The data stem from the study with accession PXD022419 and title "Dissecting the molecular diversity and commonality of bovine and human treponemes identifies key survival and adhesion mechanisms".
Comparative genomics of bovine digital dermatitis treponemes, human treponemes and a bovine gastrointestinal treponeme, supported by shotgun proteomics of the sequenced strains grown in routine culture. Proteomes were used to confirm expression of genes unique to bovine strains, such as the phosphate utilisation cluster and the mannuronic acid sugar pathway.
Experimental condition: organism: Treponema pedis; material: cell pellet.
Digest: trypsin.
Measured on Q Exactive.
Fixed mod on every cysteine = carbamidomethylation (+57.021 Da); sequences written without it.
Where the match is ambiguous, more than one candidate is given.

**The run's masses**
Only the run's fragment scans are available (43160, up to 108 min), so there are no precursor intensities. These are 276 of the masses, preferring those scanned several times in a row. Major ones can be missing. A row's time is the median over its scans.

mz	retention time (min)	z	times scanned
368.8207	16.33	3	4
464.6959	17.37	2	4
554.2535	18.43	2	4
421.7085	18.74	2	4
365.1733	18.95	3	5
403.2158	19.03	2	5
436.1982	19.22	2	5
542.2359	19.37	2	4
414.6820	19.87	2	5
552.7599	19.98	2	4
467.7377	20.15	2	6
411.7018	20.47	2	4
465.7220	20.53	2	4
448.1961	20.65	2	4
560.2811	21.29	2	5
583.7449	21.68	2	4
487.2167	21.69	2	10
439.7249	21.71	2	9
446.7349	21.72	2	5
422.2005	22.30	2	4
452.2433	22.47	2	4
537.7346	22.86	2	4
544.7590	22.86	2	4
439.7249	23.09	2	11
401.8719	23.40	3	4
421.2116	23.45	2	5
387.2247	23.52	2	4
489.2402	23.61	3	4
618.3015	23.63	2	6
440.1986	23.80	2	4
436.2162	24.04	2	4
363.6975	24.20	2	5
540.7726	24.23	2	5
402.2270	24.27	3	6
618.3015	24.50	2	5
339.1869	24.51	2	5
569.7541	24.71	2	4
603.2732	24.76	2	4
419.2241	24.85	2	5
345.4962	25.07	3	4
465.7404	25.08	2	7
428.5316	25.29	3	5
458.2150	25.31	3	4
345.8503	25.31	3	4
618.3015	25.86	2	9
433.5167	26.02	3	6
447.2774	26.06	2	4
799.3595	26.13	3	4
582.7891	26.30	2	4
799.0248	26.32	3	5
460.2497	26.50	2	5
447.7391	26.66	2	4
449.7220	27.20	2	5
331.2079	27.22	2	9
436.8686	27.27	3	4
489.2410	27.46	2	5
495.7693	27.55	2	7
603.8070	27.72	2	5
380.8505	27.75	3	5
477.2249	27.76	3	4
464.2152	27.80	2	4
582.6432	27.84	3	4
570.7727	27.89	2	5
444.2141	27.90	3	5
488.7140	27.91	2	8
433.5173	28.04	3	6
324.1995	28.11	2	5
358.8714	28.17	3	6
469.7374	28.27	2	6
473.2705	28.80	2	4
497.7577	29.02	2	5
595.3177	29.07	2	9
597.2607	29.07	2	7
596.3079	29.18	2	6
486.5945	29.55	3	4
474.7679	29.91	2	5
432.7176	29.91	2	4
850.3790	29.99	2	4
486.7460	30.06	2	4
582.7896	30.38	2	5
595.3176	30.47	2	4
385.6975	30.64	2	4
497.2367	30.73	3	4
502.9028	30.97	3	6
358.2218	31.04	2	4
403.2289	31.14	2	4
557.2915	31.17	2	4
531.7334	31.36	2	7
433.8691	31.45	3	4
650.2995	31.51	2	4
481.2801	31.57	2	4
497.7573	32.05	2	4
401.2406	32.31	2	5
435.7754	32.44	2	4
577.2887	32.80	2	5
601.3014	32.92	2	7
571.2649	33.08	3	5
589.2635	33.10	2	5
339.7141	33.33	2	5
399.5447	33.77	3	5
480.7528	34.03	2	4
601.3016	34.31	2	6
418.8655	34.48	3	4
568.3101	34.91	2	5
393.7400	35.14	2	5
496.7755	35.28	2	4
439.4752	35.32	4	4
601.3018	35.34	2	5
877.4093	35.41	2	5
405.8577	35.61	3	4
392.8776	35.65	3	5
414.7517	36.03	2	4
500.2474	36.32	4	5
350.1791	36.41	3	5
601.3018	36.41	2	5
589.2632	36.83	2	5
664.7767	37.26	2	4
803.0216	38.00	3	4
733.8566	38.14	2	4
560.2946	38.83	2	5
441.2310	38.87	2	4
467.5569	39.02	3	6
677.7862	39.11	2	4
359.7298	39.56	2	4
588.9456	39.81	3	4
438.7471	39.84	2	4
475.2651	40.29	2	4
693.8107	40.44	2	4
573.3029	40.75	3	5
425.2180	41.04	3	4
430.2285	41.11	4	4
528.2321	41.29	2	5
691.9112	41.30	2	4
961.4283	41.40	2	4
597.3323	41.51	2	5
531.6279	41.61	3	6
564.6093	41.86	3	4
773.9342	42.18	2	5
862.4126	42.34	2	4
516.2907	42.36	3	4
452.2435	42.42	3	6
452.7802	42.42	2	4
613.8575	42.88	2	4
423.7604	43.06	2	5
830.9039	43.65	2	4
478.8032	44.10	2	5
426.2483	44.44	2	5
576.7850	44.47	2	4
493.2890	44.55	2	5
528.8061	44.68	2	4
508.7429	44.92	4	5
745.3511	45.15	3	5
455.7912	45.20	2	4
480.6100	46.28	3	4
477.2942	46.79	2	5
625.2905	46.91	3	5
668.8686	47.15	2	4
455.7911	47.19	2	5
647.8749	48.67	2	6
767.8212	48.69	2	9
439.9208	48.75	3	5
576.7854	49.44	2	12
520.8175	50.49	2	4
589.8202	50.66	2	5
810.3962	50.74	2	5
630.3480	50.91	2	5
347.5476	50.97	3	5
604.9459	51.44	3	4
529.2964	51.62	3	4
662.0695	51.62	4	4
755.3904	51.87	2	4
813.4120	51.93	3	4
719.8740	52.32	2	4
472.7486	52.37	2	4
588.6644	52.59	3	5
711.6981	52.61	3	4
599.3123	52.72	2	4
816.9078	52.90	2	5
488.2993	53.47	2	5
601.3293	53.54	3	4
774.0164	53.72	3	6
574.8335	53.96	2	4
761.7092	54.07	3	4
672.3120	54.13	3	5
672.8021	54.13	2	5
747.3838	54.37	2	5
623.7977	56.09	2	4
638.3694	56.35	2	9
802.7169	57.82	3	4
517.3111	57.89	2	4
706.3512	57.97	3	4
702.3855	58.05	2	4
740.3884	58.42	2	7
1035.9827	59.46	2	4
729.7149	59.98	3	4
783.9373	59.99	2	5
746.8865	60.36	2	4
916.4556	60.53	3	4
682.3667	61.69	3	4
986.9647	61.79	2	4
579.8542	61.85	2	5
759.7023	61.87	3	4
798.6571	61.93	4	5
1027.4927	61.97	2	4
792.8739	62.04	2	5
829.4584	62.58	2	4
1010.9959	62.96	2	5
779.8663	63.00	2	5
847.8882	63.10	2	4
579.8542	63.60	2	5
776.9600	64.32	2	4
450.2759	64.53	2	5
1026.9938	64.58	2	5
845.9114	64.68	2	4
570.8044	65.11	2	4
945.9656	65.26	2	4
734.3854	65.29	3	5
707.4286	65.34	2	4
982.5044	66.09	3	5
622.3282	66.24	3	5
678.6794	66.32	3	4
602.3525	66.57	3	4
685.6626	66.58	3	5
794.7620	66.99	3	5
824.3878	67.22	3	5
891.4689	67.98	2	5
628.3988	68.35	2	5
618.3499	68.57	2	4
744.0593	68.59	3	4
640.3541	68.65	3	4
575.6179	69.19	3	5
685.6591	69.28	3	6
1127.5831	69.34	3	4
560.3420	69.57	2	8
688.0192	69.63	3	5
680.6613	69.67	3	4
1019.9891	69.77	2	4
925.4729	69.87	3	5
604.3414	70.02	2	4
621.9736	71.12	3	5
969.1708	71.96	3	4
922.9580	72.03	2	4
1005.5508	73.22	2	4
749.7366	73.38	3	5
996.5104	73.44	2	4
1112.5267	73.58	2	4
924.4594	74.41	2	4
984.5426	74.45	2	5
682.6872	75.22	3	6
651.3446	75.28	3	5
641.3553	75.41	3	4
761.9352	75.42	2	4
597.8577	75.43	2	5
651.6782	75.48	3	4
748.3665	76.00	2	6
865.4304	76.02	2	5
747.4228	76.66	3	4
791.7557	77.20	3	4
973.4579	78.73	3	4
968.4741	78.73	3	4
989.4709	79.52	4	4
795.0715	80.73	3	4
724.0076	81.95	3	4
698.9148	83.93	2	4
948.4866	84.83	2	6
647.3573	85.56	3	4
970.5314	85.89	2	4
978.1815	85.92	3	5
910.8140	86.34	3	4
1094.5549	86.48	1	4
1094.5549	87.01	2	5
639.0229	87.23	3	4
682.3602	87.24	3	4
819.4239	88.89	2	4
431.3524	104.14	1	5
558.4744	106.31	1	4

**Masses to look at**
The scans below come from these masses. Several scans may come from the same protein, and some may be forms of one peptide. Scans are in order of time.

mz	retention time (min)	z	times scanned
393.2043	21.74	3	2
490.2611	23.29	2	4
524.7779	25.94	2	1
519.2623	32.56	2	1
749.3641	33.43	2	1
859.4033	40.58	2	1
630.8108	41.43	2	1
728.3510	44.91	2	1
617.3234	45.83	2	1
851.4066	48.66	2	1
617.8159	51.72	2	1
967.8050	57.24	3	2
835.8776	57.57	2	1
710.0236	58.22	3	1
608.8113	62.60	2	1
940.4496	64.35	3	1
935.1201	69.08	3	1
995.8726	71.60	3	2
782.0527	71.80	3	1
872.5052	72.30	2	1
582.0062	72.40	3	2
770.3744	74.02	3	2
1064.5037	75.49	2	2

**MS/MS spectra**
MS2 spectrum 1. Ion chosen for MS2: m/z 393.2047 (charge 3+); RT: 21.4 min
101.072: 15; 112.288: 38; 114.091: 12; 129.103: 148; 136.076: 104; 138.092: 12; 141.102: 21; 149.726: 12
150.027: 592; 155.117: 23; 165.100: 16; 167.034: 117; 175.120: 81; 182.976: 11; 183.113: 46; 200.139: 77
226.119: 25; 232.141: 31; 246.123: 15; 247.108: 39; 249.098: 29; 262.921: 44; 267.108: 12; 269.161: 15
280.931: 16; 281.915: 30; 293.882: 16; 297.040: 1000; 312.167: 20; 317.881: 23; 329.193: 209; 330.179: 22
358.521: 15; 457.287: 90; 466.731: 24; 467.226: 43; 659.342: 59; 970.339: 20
Annotated peaks:
- y1, 175.12
- y2, 232.14
- y3, 329.19
- y3 2+, 165.10
- y4, 457.29
- y6, 659.34
- y6 2+, 330.18
- y3-NH3, 312.17
- y8-H2O 2+, 466.73
- y8-NH3 2+, 467.23
- a2, 200.14
- imm. Q, 101.07
- imm. Y, 136.08
Peptide: NLQYSDKPGR - secure, 99%
Source protein: Lipoprotein (TPE_0940, S6A3C4, Treponema pedis)

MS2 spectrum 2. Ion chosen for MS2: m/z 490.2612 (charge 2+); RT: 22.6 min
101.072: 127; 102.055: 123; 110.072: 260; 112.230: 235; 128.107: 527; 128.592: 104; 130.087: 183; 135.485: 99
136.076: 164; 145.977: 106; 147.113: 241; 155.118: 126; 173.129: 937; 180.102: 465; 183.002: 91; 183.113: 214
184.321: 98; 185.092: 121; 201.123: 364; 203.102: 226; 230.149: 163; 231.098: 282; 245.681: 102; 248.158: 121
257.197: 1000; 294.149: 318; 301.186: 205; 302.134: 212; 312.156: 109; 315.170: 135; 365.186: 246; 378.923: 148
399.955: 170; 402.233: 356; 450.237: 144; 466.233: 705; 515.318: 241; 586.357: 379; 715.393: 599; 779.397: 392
Annotated peaks:
- y1, 147.11
- y2, 294.15
- y3, 365.19
- y4, 466.23
- y7, 779.40
- b2, 201.12
- y1-NH3, 130.09
- y2-CH4SO, 230.15
- y3-CH4SO, 301.19
- y4-CH4SO, 402.23
- y5-CH4SO, 515.32
- y6-CH4SO, 586.36
- b2-H2O, 183.11
- b3-H2O, 312.16
- a2, 173.13
- internal TEA, 302.13
- imm. E, 102.06
Peptide: VTEALTAM(+15.99)K - secure, 99%
Source protein: Arginine dihydrolase ArgZ/ArgE-like C-terminal second subdomain domain-containing protein (TPE_0504, S5ZSD7, Treponema pedis)

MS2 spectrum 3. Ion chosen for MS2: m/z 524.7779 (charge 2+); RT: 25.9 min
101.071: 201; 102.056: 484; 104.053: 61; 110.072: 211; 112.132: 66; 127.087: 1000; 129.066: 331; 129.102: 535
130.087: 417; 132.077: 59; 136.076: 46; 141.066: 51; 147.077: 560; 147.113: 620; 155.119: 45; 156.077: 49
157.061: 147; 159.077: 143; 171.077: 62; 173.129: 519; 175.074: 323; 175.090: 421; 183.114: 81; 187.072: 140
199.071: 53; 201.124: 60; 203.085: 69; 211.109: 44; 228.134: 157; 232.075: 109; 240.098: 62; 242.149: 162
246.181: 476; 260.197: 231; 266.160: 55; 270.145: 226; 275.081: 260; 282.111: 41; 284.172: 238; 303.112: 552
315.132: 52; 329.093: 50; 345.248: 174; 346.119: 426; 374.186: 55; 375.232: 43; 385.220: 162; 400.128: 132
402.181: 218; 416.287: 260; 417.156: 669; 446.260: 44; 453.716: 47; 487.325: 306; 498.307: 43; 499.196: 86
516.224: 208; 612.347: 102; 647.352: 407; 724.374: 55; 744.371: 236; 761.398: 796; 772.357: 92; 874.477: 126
Annotated peaks:
- y1, 147.11
- y2, 246.18
- y3, 345.25
- y4, 416.29
- y5, 487.33
- y6, 647.35
- y7, 761.40
- y8, 874.48
- b2, 175.07
- y1-H2O, 129.10
- y1-NH3, 130.09
- y7-NH3, 744.37
- b2-H2O, 157.06
- b3-H2O, 270.15
- a2, 147.08
- internal AAV, 242.15
- internal CAA, 303.11
- internal NCA, 346.12
- internal CAAV, 402.18
- internal NCAA, 417.16
Peptide: SSLNCAAVVK - secure, 99%
Source protein: Arginine dihydrolase ArgZ/ArgE-like C-terminal second subdomain domain-containing protein (TPE_0504, S5ZSD7, Treponema pedis)

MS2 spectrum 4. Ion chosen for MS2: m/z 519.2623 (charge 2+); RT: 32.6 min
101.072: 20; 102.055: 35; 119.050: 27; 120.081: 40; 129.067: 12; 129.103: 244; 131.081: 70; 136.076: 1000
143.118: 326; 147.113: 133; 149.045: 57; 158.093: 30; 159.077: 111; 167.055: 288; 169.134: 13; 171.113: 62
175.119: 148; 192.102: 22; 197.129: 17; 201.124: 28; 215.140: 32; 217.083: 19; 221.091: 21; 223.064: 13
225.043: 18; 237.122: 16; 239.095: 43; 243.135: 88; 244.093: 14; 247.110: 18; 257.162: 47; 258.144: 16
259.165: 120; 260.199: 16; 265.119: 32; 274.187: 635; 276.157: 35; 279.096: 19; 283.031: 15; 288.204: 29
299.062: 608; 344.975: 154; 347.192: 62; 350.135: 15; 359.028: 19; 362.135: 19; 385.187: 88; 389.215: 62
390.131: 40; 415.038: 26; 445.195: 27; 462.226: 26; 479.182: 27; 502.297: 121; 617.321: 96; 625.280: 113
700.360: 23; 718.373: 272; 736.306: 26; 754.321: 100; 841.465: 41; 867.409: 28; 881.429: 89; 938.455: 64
Annotated peaks:
- y1, 147.11
- y2, 276.16
- y3, 347.19
- y4, 462.23
- y5, 625.28
- y6, 754.32
- y7, 867.41
- b2, 171.11
- y1-H2O, 129.10
- y2-H2O, 258.14
- y4-NH3, 445.20
- y6-H2O, 736.31
- a2, 143.12
- internal YDA, 350.14
- imm. E, 102.06
- imm. Y, 136.08
Peptide: GIIEYDAEK - secure, 99%
Source protein: Probable transcriptional regulatory protein TPE_1811 (TPE_1811, S5ZVG9, Treponema pedis)
Apparently also in the isolation window: TGYTDIDVR [z=2] - b2 159.08, y1 175.12, y2 274.19, y3 389.22, y4 502.30, y5 617.32, y6 718.37, y8 938.46

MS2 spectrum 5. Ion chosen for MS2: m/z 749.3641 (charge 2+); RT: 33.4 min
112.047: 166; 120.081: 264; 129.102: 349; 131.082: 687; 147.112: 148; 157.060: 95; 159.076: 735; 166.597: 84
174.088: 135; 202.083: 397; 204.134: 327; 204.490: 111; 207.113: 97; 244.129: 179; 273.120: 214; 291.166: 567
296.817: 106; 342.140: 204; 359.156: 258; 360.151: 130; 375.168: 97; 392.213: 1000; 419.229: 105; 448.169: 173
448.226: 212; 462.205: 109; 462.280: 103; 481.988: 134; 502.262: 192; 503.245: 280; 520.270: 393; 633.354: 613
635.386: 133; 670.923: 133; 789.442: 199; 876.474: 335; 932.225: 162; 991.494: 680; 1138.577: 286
Annotated peaks:
- y1, 147.11
- y2, 204.13
- y3, 291.17
- y4, 392.21
- y5, 520.27
- y6, 633.35
- y8, 789.44
- y9, 876.47
- y10, 991.49
- y11, 1138.58
- b2, 159.08
- b3, 273.12
- b4, 360.15
- y1-H2O, 129.10
- y5-H2O, 502.26
- y5-NH3, 503.25
- b4-H2O, 342.14
- a2, 131.08
- internal NS-CO, 174.09
- internal NS, 202.08
- internal SGV, 244.13
- internal DSGV, 359.16
- imm. F, 120.08
Peptide: SANSFDSGVIQTSGK - secure, 99%
Source protein: Arginine dihydrolase ArgZ/ArgE-like C-terminal second subdomain domain-containing protein (TPE_0504, S5ZSD7, Treponema pedis)

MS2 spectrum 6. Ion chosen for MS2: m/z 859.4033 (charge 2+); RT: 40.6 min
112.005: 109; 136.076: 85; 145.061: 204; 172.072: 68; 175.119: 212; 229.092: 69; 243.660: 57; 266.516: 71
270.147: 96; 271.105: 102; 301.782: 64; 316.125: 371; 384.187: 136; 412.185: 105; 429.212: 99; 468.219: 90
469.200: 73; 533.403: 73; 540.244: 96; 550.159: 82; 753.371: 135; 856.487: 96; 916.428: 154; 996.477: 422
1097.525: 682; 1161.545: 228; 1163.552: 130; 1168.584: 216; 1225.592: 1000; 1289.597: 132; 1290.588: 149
Annotated peaks:
- y1, 175.12
- y7, 916.43
- y10, 1161.55
- y12, 1289.60
- b2, 145.06
- b4, 316.13
- b5, 429.21
- y6-CH4SO, 753.37
- y12-CH4SO, 1225.59
- b5-NH3, 412.19
- b6-H2O, 468.22
- b6-NH3, 469.20
- b7-NH3, 540.24
- internal GGN, 229.09
- imm. Y, 136.08
Peptide: SGGNLGATGSVAYM(+15.99)FNR - probable, 90%
Source protein: Probable transcriptional regulatory protein TPE_1811 (TPE_1811, S5ZVG9, Treponema pedis)

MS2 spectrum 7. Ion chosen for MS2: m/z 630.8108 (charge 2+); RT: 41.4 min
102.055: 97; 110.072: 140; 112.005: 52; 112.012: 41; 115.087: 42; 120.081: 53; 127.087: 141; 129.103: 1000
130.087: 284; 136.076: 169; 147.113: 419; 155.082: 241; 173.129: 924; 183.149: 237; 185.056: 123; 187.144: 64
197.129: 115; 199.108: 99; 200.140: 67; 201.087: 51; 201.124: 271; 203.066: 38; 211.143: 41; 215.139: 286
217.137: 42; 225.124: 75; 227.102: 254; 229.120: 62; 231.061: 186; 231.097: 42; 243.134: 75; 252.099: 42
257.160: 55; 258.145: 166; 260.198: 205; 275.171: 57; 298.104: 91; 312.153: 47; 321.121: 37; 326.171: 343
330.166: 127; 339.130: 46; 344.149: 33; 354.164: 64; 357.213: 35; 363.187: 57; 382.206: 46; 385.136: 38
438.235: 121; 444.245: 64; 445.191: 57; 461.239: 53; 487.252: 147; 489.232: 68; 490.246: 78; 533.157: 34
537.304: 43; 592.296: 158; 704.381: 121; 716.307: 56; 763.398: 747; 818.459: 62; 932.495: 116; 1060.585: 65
Annotated peaks:
- y1, 147.11
- y2, 275.17
- y3, 438.24
- y4, 537.30
- y6, 763.40
- y6 2+, 382.21
- b2, 231.06
- b4, 385.14
- y1-H2O, 129.10
- y1-NH3, 130.09
- y2-H2O, 257.16
- y2-NH3, 258.15
- a2, 203.07
- internal PEV, 326.17
- internal PEVY, 489.23
- imm. E, 102.06
- imm. Y, 136.08
Peptide: DDGPLPEVYQK - secure, 99%
Source protein: Arginine dihydrolase ArgZ/ArgE-like C-terminal second subdomain domain-containing protein (TPE_0504, S5ZSD7, Treponema pedis)
Apparently also in the isolation window: SIKDITIDDLK [z=2] - b2 201.12, y2 260.20, b4 444.25, y6 704.38, y8 932.50, y9 1060.59

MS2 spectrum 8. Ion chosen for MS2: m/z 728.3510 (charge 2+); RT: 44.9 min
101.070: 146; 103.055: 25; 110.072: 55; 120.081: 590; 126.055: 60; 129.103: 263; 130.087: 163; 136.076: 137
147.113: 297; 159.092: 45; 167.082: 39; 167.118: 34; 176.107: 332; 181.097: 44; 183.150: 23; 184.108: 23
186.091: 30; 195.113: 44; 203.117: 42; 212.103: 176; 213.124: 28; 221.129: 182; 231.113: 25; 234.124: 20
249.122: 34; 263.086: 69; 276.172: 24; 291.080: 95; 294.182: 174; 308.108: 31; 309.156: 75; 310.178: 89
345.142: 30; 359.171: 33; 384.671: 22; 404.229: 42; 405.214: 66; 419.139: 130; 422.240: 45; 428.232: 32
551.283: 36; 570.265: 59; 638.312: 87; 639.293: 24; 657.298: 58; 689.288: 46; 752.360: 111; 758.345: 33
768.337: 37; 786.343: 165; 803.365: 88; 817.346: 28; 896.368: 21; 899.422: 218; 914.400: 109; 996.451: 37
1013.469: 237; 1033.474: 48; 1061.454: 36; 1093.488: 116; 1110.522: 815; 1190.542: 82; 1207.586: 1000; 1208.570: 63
Annotated peaks:
- y1, 147.11
- y2, 294.18
- y3, 422.24
- y4, 551.28
- y5, 638.31
- y6, 752.36
- y7, 899.42
- y8, 1013.47
- y9, 1110.52
- y10, 1207.59
- b2, 249.12
- y1-H2O, 129.10
- y1-NH3, 130.09
- y2-H2O, 276.17
- y3-H2O, 404.23
- y3-NH3, 405.21
- y8-NH3, 996.45
- y9-NH3, 1093.49
- y10-NH3, 1190.54
- b2-H2O, 231.11
- a2, 221.13
- internal PP-CO, 167.12
- internal PN-CO, 184.11
- internal PP, 195.11
- internal PN, 212.10
- internal PPN, 309.16
- internal SEQ, 345.14
- internal PNF, 359.17
- internal PPNFN, 570.27
- internal PPNFNS, 657.30
- internal PNFNSE, 689.29
- imm. Q, 101.07
- imm. F, 120.08
Peptide: FTPPNFNSEQFK - secure, 99%
Source protein: Arginine dihydrolase ArgZ/ArgE-like C-terminal second subdomain domain-containing protein (TPE_0504, S5ZSD7, Treponema pedis)

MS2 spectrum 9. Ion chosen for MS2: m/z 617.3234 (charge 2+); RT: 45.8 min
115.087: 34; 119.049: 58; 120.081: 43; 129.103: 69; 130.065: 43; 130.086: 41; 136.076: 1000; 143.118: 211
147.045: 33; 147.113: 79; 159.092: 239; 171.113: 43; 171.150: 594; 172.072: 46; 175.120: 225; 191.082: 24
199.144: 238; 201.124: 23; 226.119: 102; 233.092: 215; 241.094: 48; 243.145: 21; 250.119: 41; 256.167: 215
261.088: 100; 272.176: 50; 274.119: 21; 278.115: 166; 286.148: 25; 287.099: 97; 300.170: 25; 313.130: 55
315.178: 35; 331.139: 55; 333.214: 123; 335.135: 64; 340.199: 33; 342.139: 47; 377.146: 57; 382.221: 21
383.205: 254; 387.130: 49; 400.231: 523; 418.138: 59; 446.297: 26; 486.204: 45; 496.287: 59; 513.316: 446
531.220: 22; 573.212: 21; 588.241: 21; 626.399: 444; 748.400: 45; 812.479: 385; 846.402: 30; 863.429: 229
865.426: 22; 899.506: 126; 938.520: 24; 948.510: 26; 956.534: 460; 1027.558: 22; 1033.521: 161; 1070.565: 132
Annotated peaks:
- y1, 175.12
- y3, 400.23
- y4, 513.32
- y5, 626.40
- y6, 812.48
- y7, 899.51
- y8, 956.53
- b2, 278.12
- b3, 335.14
- y2-NH3, 286.15
- y3-H2O, 382.22
- y3-NH3, 383.21
- y4-NH3, 496.29
- y8-H2O, 938.52
- b2-NH3, 261.09
- a2, 250.12
- internal NG, 172.07
- internal PQ, 226.12
- internal WI-CO, 272.18
- internal SW, 274.12
- internal WI, 300.17
- internal GSW-H2O, 313.13
- internal GSW, 331.14
- imm. Y, 136.08
- imm. W, 159.09
Peptide: YNGSWILPQR - secure, 99%
Source protein: Arginine dihydrolase ArgZ/ArgE-like C-terminal second subdomain domain-containing protein (TPE_0504, S5ZSD7, Treponema pedis)

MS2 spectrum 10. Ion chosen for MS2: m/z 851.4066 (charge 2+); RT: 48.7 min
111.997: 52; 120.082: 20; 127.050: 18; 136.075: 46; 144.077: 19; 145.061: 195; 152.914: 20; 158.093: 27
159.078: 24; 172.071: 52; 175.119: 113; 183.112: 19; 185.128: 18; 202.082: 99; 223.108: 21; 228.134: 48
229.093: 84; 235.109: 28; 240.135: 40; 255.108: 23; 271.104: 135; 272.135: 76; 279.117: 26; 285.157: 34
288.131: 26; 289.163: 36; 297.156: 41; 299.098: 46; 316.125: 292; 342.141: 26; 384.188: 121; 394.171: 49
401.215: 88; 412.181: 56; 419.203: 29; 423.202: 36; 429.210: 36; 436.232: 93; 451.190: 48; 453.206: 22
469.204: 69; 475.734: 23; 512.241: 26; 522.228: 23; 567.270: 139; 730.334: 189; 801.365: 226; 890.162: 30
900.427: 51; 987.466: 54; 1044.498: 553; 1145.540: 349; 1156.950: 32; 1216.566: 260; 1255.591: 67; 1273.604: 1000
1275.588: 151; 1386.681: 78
Relative to scan 6, this peptide measures about 15.99 Da lighter. Shared peaks include scan 6's b2, b4, b5 and y1. Moved by the same mass: that scan's y7 to 900.43, y10 to 1145.54, y12 to 1273.60.
Annotated peaks:
- y1, 175.12
- y2, 289.16
- y3, 436.23
- y4, 567.27
- y5, 730.33
- y6, 801.37
- y7, 900.43
- y8, 987.47
- y9, 1044.50
- y10, 1145.54
- y11, 1216.57
- y12, 1273.60
- y13, 1386.68
- b2, 145.06
- b3, 202.08
- b4, 316.13
- b5, 429.21
- y1-NH3, 158.09
- y2-NH3, 272.14
- y3-NH3, 419.20
- y12-H2O, 1255.59
- b2-H2O, 127.05
- b4-NH3, 299.10
- b5-NH3, 412.18
- b6-NH3, 469.20
- a4, 288.13
- a5, 401.22
- internal GN-CO, 144.08
- internal TG, 159.08
- internal GN, 172.07
- internal NL, 228.13
- internal GGN, 229.09
- internal AY, 235.11
- internal MF, 279.12
- internal GNL, 285.16
- imm. F, 120.08
- imm. Y, 136.08
Peptide: SGGNLGATGSVAYMFNR - secure, 99%
Source protein: Probable transcriptional regulatory protein TPE_1811 (TPE_1811, S5ZVG9, Treponema pedis)

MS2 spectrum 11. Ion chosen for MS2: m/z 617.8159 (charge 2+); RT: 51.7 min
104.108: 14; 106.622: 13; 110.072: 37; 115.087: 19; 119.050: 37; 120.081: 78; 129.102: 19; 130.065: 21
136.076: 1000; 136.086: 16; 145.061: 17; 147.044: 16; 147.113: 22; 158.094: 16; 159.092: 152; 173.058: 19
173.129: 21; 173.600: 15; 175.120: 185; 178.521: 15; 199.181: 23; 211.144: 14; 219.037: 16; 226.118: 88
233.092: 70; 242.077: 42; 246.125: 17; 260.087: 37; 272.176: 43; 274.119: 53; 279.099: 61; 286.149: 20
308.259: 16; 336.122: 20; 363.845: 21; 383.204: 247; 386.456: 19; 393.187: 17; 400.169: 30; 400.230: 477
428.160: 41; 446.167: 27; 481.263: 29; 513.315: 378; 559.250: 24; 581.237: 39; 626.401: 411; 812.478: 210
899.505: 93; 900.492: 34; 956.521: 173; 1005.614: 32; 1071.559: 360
Against scan 9, this peptide measures about 0.99 Da heavier. Recurring here: scan 9's y1, y3, y4, y5, y6, y7 and y8. Shifted by that mass: scan 9's b2 to 279.10, b3 to 336.12.
Annotated peaks:
- y1, 175.12
- y3, 400.23
- y4, 513.32
- y5, 626.40
- y6, 812.48
- y7, 899.51
- y8, 956.52
- y9, 1071.56
- b2, 279.10
- b3, 336.12
- y1-NH3, 158.09
- y2-NH3, 286.15
- y3-NH3, 383.20
- internal GS, 145.06
- internal N(+0.98)G, 173.06
- internal LP, 211.14
- internal PQ, 226.12
- internal N(+0.98)GS-H2O, 242.08
- internal SW-CO, 246.13
- internal N(+0.98)GS, 260.09
- internal SW, 274.12
- internal N(+0.98)GSW, 446.17
- imm. Y, 136.08
- imm. W, 159.09
Peptide: YN(+0.98)GSWILPQR - secure, 99%
Source protein: Arginine dihydrolase ArgZ/ArgE-like C-terminal second subdomain domain-containing protein (TPE_0504, S5ZSD7, Treponema pedis)

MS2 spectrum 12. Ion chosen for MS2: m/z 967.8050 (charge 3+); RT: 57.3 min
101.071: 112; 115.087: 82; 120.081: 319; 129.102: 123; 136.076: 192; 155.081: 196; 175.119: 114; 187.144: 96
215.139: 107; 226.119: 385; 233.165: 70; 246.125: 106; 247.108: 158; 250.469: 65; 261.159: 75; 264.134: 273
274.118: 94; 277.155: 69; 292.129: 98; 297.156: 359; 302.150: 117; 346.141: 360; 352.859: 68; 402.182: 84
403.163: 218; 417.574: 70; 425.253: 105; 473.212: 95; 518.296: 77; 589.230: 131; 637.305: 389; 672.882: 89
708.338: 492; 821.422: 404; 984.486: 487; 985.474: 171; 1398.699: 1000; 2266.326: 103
Annotated peaks:
- y1, 175.12
- y5, 637.31
- y6, 708.34
- y7, 821.42
- y8, 984.49
- y12, 1398.70
- b2, 292.13
- b2-H2O, 274.12
- b3-NH3, 346.14
- b4-H2O, 402.18
- b4-NH3, 403.16
- b5-H2O, 473.21
- a1, 101.07
- a2, 264.13
- internal PG, 155.08
- internal PQ, 226.12
- internal FL-CO, 233.17
- internal FL, 261.16
- internal LY, 277.16
- internal APQ, 297.16
- internal PGF, 302.15
- imm. F, 120.08
- imm. Y, 136.08
Peptide: QYAGAPQAKPDNFDPGFLYIAGQYNR - probable, 90%
Source protein: Lipoprotein (TPE_0940, S6A3C4, Treponema pedis)

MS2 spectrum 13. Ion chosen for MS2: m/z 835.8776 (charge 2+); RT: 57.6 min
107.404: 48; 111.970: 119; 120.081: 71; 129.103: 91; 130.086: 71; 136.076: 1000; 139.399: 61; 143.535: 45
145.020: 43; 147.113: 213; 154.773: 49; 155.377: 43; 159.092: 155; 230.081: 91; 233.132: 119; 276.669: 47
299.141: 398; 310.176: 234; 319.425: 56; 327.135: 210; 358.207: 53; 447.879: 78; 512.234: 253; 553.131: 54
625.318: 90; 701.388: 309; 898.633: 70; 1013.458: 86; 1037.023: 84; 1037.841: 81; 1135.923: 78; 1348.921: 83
Annotated peaks:
- y1, 147.11
- y2, 310.18
- y4, 512.23
- y5, 625.32
- y8, 1013.46
- b2, 327.14
- y1-H2O, 129.10
- y1-NH3, 130.09
- a2, 299.14
- imm. Y, 136.08
- imm. W, 159.09
Peptide: YYM(+15.99)LADSWISDYK - secure, 99%
Source protein: Lipoprotein (TPE_0940, S6A3C4, Treponema pedis)

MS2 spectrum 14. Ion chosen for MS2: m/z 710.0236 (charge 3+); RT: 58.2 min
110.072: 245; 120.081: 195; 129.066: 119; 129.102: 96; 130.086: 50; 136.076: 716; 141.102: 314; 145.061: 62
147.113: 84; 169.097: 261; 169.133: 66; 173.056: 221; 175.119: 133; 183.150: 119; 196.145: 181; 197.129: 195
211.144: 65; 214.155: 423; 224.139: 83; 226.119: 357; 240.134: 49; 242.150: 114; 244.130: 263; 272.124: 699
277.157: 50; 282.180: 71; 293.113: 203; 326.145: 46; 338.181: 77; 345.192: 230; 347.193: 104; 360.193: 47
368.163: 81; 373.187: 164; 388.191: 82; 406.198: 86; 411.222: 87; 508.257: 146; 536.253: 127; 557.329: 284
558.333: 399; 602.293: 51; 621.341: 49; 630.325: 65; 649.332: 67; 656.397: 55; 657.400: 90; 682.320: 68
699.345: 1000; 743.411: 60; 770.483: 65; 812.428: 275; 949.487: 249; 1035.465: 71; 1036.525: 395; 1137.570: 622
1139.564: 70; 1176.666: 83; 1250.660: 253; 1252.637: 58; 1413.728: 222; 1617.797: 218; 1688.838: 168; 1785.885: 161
Annotated peaks:
- y1, 175.12
- y2, 338.18
- y4, 602.29
- y5, 699.35
- y6, 812.43
- y7, 949.49
- y8, 1036.53
- y9, 1137.57
- y10, 1250.66
- y11, 1413.73
- y13, 1617.80
- y14, 1688.84
- y15, 1785.89
- b2, 173.06
- b3, 272.12
- y5-NH3, 682.32
- a2, 145.06
- a3, 244.13
- internal AG, 129.07
- internal AP-CO, 141.10
- internal AP, 169.10
- internal LP-CO, 183.15
- internal LP, 211.14
- internal PAG, 226.12
- internal APA, 240.13
- internal YL, 277.16
- internal TSH, 326.15
- internal GFY, 368.16
- internal PAGF, 373.19
- internal PAGFY, 536.25
- internal PAGFYL, 649.33
- imm. H, 110.07
- imm. F, 120.08
- imm. Y, 136.08
Peptide: DGVAPAGFYLTSHLPTYYR - secure, 99%
Source protein: Arginine dihydrolase ArgZ/ArgE-like C-terminal second subdomain domain-containing protein (TPE_0504, S5ZSD7, Treponema pedis)

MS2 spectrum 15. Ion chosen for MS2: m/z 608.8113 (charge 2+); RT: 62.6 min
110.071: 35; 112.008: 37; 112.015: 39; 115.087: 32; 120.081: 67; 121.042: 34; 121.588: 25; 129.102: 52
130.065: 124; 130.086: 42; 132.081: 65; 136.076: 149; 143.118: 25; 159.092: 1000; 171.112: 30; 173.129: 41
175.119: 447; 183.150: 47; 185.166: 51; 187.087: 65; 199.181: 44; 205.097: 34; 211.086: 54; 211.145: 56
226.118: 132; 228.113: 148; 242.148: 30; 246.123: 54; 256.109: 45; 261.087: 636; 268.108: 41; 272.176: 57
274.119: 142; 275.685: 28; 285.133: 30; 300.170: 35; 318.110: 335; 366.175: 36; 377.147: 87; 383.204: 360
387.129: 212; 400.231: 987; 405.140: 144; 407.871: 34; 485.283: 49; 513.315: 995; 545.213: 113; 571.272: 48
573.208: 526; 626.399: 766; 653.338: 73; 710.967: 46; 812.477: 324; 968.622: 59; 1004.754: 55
Compared with scan 9, the neutral mass is about 17.02 Da lighter. The peaks in common include that scan's y1, y3, y4, y5 and y6. Shifted by that mass: that scan's b2 to 261.09, b3 to 318.11.
Annotated peaks:
- y1, 175.12
- y3, 400.23
- y4, 513.32
- y5, 626.40
- y6, 812.48
- b2, 261.09
- b3, 318.11
- b4, 405.14
- y3-NH3, 383.20
- b4-H2O, 387.13
- b5-H2O, 573.21
- a4, 377.15
- internal LP-CO, 183.15
- internal LP, 211.15
- internal PQ, 226.12
- internal SW-CO, 246.12
- internal SW-H2O, 256.11
- internal WI-CO, 272.18
- internal SW, 274.12
- internal WI, 300.17
- imm. Y, 136.08
- imm. W, 159.09
Peptide: YN(-17.03)GSWILPQR - favoured, 70%
Source protein: Arginine dihydrolase ArgZ/ArgE-like C-terminal second subdomain domain-containing protein (TPE_0504, S5ZSD7, Treponema pedis), if the peptide is right

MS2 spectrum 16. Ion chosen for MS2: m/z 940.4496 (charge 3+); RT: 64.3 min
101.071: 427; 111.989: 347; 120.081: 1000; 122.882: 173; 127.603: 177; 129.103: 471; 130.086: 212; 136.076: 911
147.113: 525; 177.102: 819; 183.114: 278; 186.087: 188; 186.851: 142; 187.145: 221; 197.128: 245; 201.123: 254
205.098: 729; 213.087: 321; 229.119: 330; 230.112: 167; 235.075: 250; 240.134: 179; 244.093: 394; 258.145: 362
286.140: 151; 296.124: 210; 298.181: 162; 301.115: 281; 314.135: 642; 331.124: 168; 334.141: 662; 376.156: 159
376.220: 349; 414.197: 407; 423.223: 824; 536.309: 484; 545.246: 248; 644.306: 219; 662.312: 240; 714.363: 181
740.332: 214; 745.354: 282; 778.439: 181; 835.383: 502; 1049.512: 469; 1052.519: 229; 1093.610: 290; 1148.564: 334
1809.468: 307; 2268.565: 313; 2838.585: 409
Annotated peaks:
- y1, 147.11
- y3, 376.22
- y7, 835.38
- y9, 1049.51
- b2, 205.10
- b3, 334.14
- y1-H2O, 129.10
- y1-NH3, 130.09
- y2-NH3, 258.15
- b8-H2O, 745.35
- a2, 177.10
- internal SAA, 230.11
- internal PDT-H2O, 296.12
- internal PDT, 314.14
- imm. Q, 101.07
- imm. F, 120.08
- imm. Y, 136.08
Peptide: GFESISAAVSM(+15.99)VPDTYVTLDNETTQK - probable, 90%
Source protein: Probable transcriptional regulatory protein TPE_1811 (TPE_1811, S5ZVG9, Treponema pedis)

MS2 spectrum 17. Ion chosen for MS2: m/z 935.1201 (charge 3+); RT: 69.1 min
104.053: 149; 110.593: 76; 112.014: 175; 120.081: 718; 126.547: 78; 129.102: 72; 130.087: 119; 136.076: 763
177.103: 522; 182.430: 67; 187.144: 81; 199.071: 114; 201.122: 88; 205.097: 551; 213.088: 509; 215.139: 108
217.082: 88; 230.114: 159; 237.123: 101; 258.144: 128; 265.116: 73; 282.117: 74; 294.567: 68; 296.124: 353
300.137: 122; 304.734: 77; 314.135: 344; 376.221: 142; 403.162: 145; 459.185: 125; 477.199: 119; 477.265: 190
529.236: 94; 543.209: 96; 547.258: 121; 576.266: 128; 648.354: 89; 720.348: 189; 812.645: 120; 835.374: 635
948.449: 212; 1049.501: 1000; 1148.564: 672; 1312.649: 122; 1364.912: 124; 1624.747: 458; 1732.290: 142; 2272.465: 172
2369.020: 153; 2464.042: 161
Against scan 16, this peptide measures about 15.99 Da lighter. Recurring here: that scan's b2, y3, y7 and y9.
Annotated peaks:
- y3, 376.22
- y4, 477.27
- y6, 720.35
- y7, 835.37
- y8, 948.45
- y9, 1049.50
- y10, 1148.56
- y14, 1624.75
- b2, 205.10
- y1-H2O, 129.10
- y1-NH3, 130.09
- y2-NH3, 258.14
- b4-H2O, 403.16
- a2, 177.10
- internal TL-CO, 187.14
- internal ES-H2O, 199.07
- internal SI, 201.12
- internal PD, 213.09
- internal TL, 215.14
- internal ES, 217.08
- internal TQ, 230.11
- internal TY-CO, 237.12
- internal TY, 265.12
- internal PDT-H2O, 296.12
- internal PDT, 314.14
- internal PDTYV, 576.27
- imm. M, 104.05
- imm. F, 120.08
- imm. Y, 136.08
Peptide: GFESISAAVSMVPDTYVTLDNETTQK - probable, 90%
Source protein: Probable transcriptional regulatory protein TPE_1811 (TPE_1811, S5ZVG9, Treponema pedis)

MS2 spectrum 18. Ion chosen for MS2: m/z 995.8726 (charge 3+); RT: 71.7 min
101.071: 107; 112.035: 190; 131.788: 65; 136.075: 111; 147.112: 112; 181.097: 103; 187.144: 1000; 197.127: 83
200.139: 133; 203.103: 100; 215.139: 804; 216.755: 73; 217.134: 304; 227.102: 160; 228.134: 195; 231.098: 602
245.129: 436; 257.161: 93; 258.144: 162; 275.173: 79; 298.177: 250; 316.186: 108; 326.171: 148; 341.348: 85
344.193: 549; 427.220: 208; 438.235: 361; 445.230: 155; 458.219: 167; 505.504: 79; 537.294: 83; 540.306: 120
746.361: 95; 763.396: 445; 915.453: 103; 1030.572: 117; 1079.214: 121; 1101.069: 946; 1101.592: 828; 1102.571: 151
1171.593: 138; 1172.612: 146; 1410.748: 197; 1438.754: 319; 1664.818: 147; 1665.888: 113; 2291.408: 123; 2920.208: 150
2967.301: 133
Against scan 7, the neutral mass is about 1724.99 Da heavier. Recurring here: scan 7's y1, y2, y3, y4 and y6.
Annotated peaks:
- y1, 147.11
- y2, 275.17
- y3, 438.24
- y4, 537.29
- y6, 763.40
- y9, 1030.57
- y20 2+, 1101.07
- b2, 215.14
- b3, 316.19
- b4, 445.23
- y2-H2O, 257.16
- y2-NH3, 258.14
- y6-NH3, 746.36
- b2-H2O, 197.13
- b3-H2O, 298.18
- b4-H2O, 427.22
- b5-H2O, 540.31
- a2, 187.14
- internal LN-CO, 200.14
- internal TE-CO, 203.10
- internal PF-CO, 217.13
- internal PE, 227.10
- internal LN, 228.13
- internal TE, 231.10
- internal PF, 245.13
- internal PEV, 326.17
- imm. Q, 101.07
- imm. Y, 136.08
Peptide: TLTELNIPFVLAGSIRDDGPLPEVYQK - probable, 90%
Source protein: Arginine dihydrolase ArgZ/ArgE-like C-terminal second subdomain domain-containing protein (TPE_0504, S5ZSD7, Treponema pedis)

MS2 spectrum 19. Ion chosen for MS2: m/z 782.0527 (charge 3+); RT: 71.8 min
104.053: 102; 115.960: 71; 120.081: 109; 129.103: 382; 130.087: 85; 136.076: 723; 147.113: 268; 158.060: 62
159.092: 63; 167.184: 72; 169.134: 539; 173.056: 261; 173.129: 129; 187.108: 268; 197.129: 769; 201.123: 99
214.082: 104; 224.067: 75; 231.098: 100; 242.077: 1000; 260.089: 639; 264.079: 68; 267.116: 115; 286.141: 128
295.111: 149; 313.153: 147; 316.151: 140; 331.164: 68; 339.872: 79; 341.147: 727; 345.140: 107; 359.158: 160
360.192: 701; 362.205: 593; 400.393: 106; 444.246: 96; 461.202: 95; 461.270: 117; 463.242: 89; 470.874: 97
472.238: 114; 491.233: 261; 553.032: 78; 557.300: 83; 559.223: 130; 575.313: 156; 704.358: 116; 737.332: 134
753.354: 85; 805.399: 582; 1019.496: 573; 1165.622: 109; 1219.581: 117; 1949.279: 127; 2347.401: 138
Annotated peaks:
- y1, 147.11
- y3, 362.21
- y4, 461.27
- y5, 575.31
- y6, 704.36
- y7, 805.40
- y9, 1019.50
- b2, 173.06
- b3, 260.09
- b4, 359.16
- b5, 472.24
- y1-H2O, 129.10
- y1-NH3, 130.09
- y4-NH3, 444.25
- y5-H2O, 557.30
- b3-H2O, 242.08
- b4-H2O, 341.15
- a4, 331.16
- internal PV-CO, 169.13
- internal TV-CO, 173.13
- internal SV, 187.11
- internal PV, 197.13
- internal TV, 201.12
- internal TE, 231.10
- internal YM-CO, 267.12
- internal YM, 295.11
- internal TVD, 316.15
- internal TEN, 345.14
- internal PVY, 360.19
- internal PVYM, 491.23
- internal YMYT, 559.22
- imm. M, 104.05
- imm. Y, 136.08
Peptide: DGSVLPVYMYTVDVTENVTNK - secure, 99%
Source protein: Arginine dihydrolase ArgZ/ArgE-like C-terminal second subdomain domain-containing protein (TPE_0504, S5ZSD7, Treponema pedis)

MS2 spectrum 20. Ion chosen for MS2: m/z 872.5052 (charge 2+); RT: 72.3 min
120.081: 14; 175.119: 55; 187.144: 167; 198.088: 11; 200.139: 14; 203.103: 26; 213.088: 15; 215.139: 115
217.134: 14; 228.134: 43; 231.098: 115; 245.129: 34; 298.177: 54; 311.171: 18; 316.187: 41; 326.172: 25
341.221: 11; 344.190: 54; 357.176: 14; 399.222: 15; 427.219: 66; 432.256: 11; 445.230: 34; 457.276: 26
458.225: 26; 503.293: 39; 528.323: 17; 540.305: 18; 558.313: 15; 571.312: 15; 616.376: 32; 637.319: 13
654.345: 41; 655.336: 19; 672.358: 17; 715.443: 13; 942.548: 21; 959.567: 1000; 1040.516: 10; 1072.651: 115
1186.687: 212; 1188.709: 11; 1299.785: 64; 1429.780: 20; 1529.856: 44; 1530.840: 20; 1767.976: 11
Against scan 18, the neutral mass is about 1241.60 Da lighter. The peaks in common include scan 18's b2, b3 and b4.
Annotated peaks:
- y1, 175.12
- y4, 432.26
- y5, 503.29
- y6, 616.38
- y7, 715.44
- y9, 959.57
- y10, 1072.65
- y11, 1186.69
- y12, 1299.79
- y14, 1529.86
- b2, 215.14
- b3, 316.19
- b4, 445.23
- b5, 558.31
- b6, 672.36
- y9-NH3, 942.55
- y10-NH3 2+, 528.32
- b3-H2O, 298.18
- b4-H2O, 427.22
- b5-H2O, 540.31
- b6-H2O, 654.35
- b6-NH3, 655.34
- a2, 187.14
- internal LN-CO, 200.14
- internal TE-CO, 203.10
- internal TE-H2O, 213.09
- internal PF-CO, 217.13
- internal LN, 228.13
- internal TE, 231.10
- internal PF, 245.13
- internal LNI, 341.22
- internal ELN, 357.18
- internal TELN, 458.23
- imm. F, 120.08
Peptide: TLTELNIPFVLAGSIR - secure, 99%
Source protein: Arginine dihydrolase ArgZ/ArgE-like C-terminal second subdomain domain-containing protein (TPE_0504, S5ZSD7, Treponema pedis)

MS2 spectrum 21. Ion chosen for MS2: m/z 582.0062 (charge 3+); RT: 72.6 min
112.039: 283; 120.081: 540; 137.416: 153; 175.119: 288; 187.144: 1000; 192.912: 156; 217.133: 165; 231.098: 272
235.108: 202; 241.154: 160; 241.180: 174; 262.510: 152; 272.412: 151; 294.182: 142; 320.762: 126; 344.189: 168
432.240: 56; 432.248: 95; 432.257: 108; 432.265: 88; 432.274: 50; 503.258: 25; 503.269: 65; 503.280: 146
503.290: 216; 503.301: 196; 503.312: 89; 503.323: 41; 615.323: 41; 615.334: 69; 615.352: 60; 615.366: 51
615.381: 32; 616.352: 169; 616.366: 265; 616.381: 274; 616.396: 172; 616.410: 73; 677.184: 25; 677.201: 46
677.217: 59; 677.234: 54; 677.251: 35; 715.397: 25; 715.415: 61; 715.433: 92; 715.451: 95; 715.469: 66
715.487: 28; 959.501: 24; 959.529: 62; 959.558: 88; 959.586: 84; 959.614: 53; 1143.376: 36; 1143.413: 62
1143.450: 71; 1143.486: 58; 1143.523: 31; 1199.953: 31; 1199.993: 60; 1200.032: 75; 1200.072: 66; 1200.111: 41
Same neutral mass as scan 20, at another charge and at about the same time. Shared peaks include that scan's y1, y4, y5, y6, y7 and y9.
Annotated peaks:
- y1, 175.12
- y4, 432.26
- y5, 503.29
- y6, 616.38
- y7, 715.45
- y9, 959.56
- a2, 187.14
- imm. F, 120.08
Peptide: TLTELNIPFVLAGSIR - probable, 90%
Source protein: Arginine dihydrolase ArgZ/ArgE-like C-terminal second subdomain domain-containing protein (TPE_0504, S5ZSD7, Treponema pedis)

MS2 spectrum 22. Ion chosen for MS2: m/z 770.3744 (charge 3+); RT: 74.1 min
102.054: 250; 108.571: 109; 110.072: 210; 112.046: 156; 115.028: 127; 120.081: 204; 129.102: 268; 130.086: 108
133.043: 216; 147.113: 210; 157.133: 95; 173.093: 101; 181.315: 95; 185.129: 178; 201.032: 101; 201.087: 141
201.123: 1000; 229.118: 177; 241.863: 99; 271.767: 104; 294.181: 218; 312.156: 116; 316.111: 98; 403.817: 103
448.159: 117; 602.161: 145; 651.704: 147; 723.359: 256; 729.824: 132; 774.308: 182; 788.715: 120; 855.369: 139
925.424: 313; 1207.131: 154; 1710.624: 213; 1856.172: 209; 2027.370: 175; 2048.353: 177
Annotated peaks:
- y1, 147.11
- y2, 294.18
- y7, 723.36
- y9, 925.42
- b2, 229.12
- b7, 774.31
- y1-H2O, 129.10
- y1-NH3, 130.09
- b3-H2O, 312.16
- b8-H2O, 855.37
- a2, 201.12
- internal IA-CO, 157.13
- internal AE-CO, 173.09
- internal IA, 185.13
- internal AE, 201.09
- internal EGE, 316.11
- imm. E, 102.05
- imm. F, 120.08
Peptide: DLTEGEEVVIAEVSDGSEGVFK - probable, 90%
Source protein: Arginine dihydrolase ArgZ/ArgE-like C-terminal second subdomain domain-containing protein (TPE_0504, S5ZSD7, Treponema pedis)

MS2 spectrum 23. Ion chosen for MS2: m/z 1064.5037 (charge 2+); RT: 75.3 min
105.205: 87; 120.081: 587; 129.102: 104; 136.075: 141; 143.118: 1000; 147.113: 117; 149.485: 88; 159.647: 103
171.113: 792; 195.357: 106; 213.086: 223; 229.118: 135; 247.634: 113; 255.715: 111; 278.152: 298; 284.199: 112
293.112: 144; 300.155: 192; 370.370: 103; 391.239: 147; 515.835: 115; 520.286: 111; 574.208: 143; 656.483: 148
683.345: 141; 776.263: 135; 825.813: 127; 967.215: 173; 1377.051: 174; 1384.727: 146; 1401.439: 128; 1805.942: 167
Annotated peaks:
- y1, 147.11
- y2, 278.15
- y3, 391.24
- y4, 520.29
- y5, 683.35
- b2, 171.11
- b3, 300.16
- y1-H2O, 129.10
- a2, 143.12
- internal VE, 229.12
- internal YE, 293.11
- imm. F, 120.08
- imm. Y, 136.08
Peptide: AVETSFTGDYNFLYELMK - probable, 90%
Source protein: Arginine dihydrolase ArgZ/ArgE-like C-terminal second subdomain domain-containing protein (TPE_0504, S5ZSD7, Treponema pedis)

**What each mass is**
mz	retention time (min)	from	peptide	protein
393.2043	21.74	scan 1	NLQYSDKPGR	Lipoprotein (S6A3C4)
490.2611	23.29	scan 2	VTEALTAM(+15.99)K	Arginine dihydrolase ArgZ/ArgE-like C-terminal second subdomain domain-containing protein (S5ZSD7)
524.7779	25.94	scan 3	SSLNCAAVVK	Arginine dihydrolase ArgZ/ArgE-like C-terminal second subdomain domain-containing protein (S5ZSD7)
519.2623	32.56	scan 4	GIIEYDAEK	Probable transcriptional regulatory protein TPE_1811 (S5ZVG9)
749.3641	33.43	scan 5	SANSFDSGVIQTSGK	Arginine dihydrolase ArgZ/ArgE-like C-terminal second subdomain domain-containing protein (S5ZSD7)
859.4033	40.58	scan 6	SGGNLGATGSVAYM(+15.99)FNR	Probable transcriptional regulatory protein TPE_1811 (S5ZVG9)
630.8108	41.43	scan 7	DDGPLPEVYQK	Arginine dihydrolase ArgZ/ArgE-like C-terminal second subdomain domain-containing protein (S5ZSD7)
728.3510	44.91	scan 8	FTPPNFNSEQFK	Arginine dihydrolase ArgZ/ArgE-like C-terminal second subdomain domain-containing protein (S5ZSD7)
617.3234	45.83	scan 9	YNGSWILPQR	Arginine dihydrolase ArgZ/ArgE-like C-terminal second subdomain domain-containing protein (S5ZSD7)
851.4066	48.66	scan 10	SGGNLGATGSVAYMFNR	Probable transcriptional regulatory protein TPE_1811 (S5ZVG9)
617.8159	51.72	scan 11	YN(+0.98)GSWILPQR	Arginine dihydrolase ArgZ/ArgE-like C-terminal second subdomain domain-containing protein (S5ZSD7)
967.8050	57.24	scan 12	QYAGAPQAKPDNFDPGFLYIAGQYNR	Lipoprotein (S6A3C4)
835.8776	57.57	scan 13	YYM(+15.99)LADSWISDYK	Lipoprotein (S6A3C4)
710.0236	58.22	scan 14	DGVAPAGFYLTSHLPTYYR	Arginine dihydrolase ArgZ/ArgE-like C-terminal second subdomain domain-containing protein (S5ZSD7)
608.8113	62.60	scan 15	YN(-17.03)GSWILPQR (uncertain)	Arginine dihydrolase ArgZ/ArgE-like C-terminal second subdomain domain-containing protein (S5ZSD7), if the peptide is right
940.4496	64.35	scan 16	GFESISAAVSM(+15.99)VPDTYVTLDNETTQK	Probable transcriptional regulatory protein TPE_1811 (S5ZVG9)
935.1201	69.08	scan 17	GFESISAAVSMVPDTYVTLDNETTQK	Probable transcriptional regulatory protein TPE_1811 (S5ZVG9)
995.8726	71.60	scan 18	TLTELNIPFVLAGSIRDDGPLPEVYQK	Arginine dihydrolase ArgZ/ArgE-like C-terminal second subdomain domain-containing protein (S5ZSD7)
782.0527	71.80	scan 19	DGSVLPVYMYTVDVTENVTNK	Arginine dihydrolase ArgZ/ArgE-like C-terminal second subdomain domain-containing protein (S5ZSD7)
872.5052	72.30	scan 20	TLTELNIPFVLAGSIR	Arginine dihydrolase ArgZ/ArgE-like C-terminal second subdomain domain-containing protein (S5ZSD7)
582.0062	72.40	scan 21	TLTELNIPFVLAGSIR	Arginine dihydrolase ArgZ/ArgE-like C-terminal second subdomain domain-containing protein (S5ZSD7)
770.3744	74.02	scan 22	DLTEGEEVVIAEVSDGSEGVFK	Arginine dihydrolase ArgZ/ArgE-like C-terminal second subdomain domain-containing protein (S5ZSD7)
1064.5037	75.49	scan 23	AVETSFTGDYNFLYELMK	Arginine dihydrolase ArgZ/ArgE-like C-terminal second subdomain domain-containing protein (S5ZSD7)

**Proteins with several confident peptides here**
- Scans 1, 12 and 13: 3 peptides of Lipoprotein (TPE_0940, S6A3C4, Treponema pedis). These scans cover residues 206-218, 425-450 and 484-493 of its 493 residues.
- Scans 2, 3, 5, 7, 8, 9, 11, 14, 18, 19, 20, 21, 22 and 23: 12 peptides of Arginine dihydrolase ArgZ/ArgE-like C-terminal second subdomain domain-containing protein (TPE_0504, S5ZSD7, Treponema pedis). These scans cover residues 8-19, 32-70, 81-135, 240-275 and 308-328 of its 363 residues. Scan 15 may belong here too.
- Scans 4, 6, 10, 16 and 17: 3 peptides of Probable transcriptional regulatory protein TPE_1811 (TPE_1811, S5ZVG9, Treponema pedis). These scans cover residues 120-136, 138-146 and 191-216 of its 247 residues.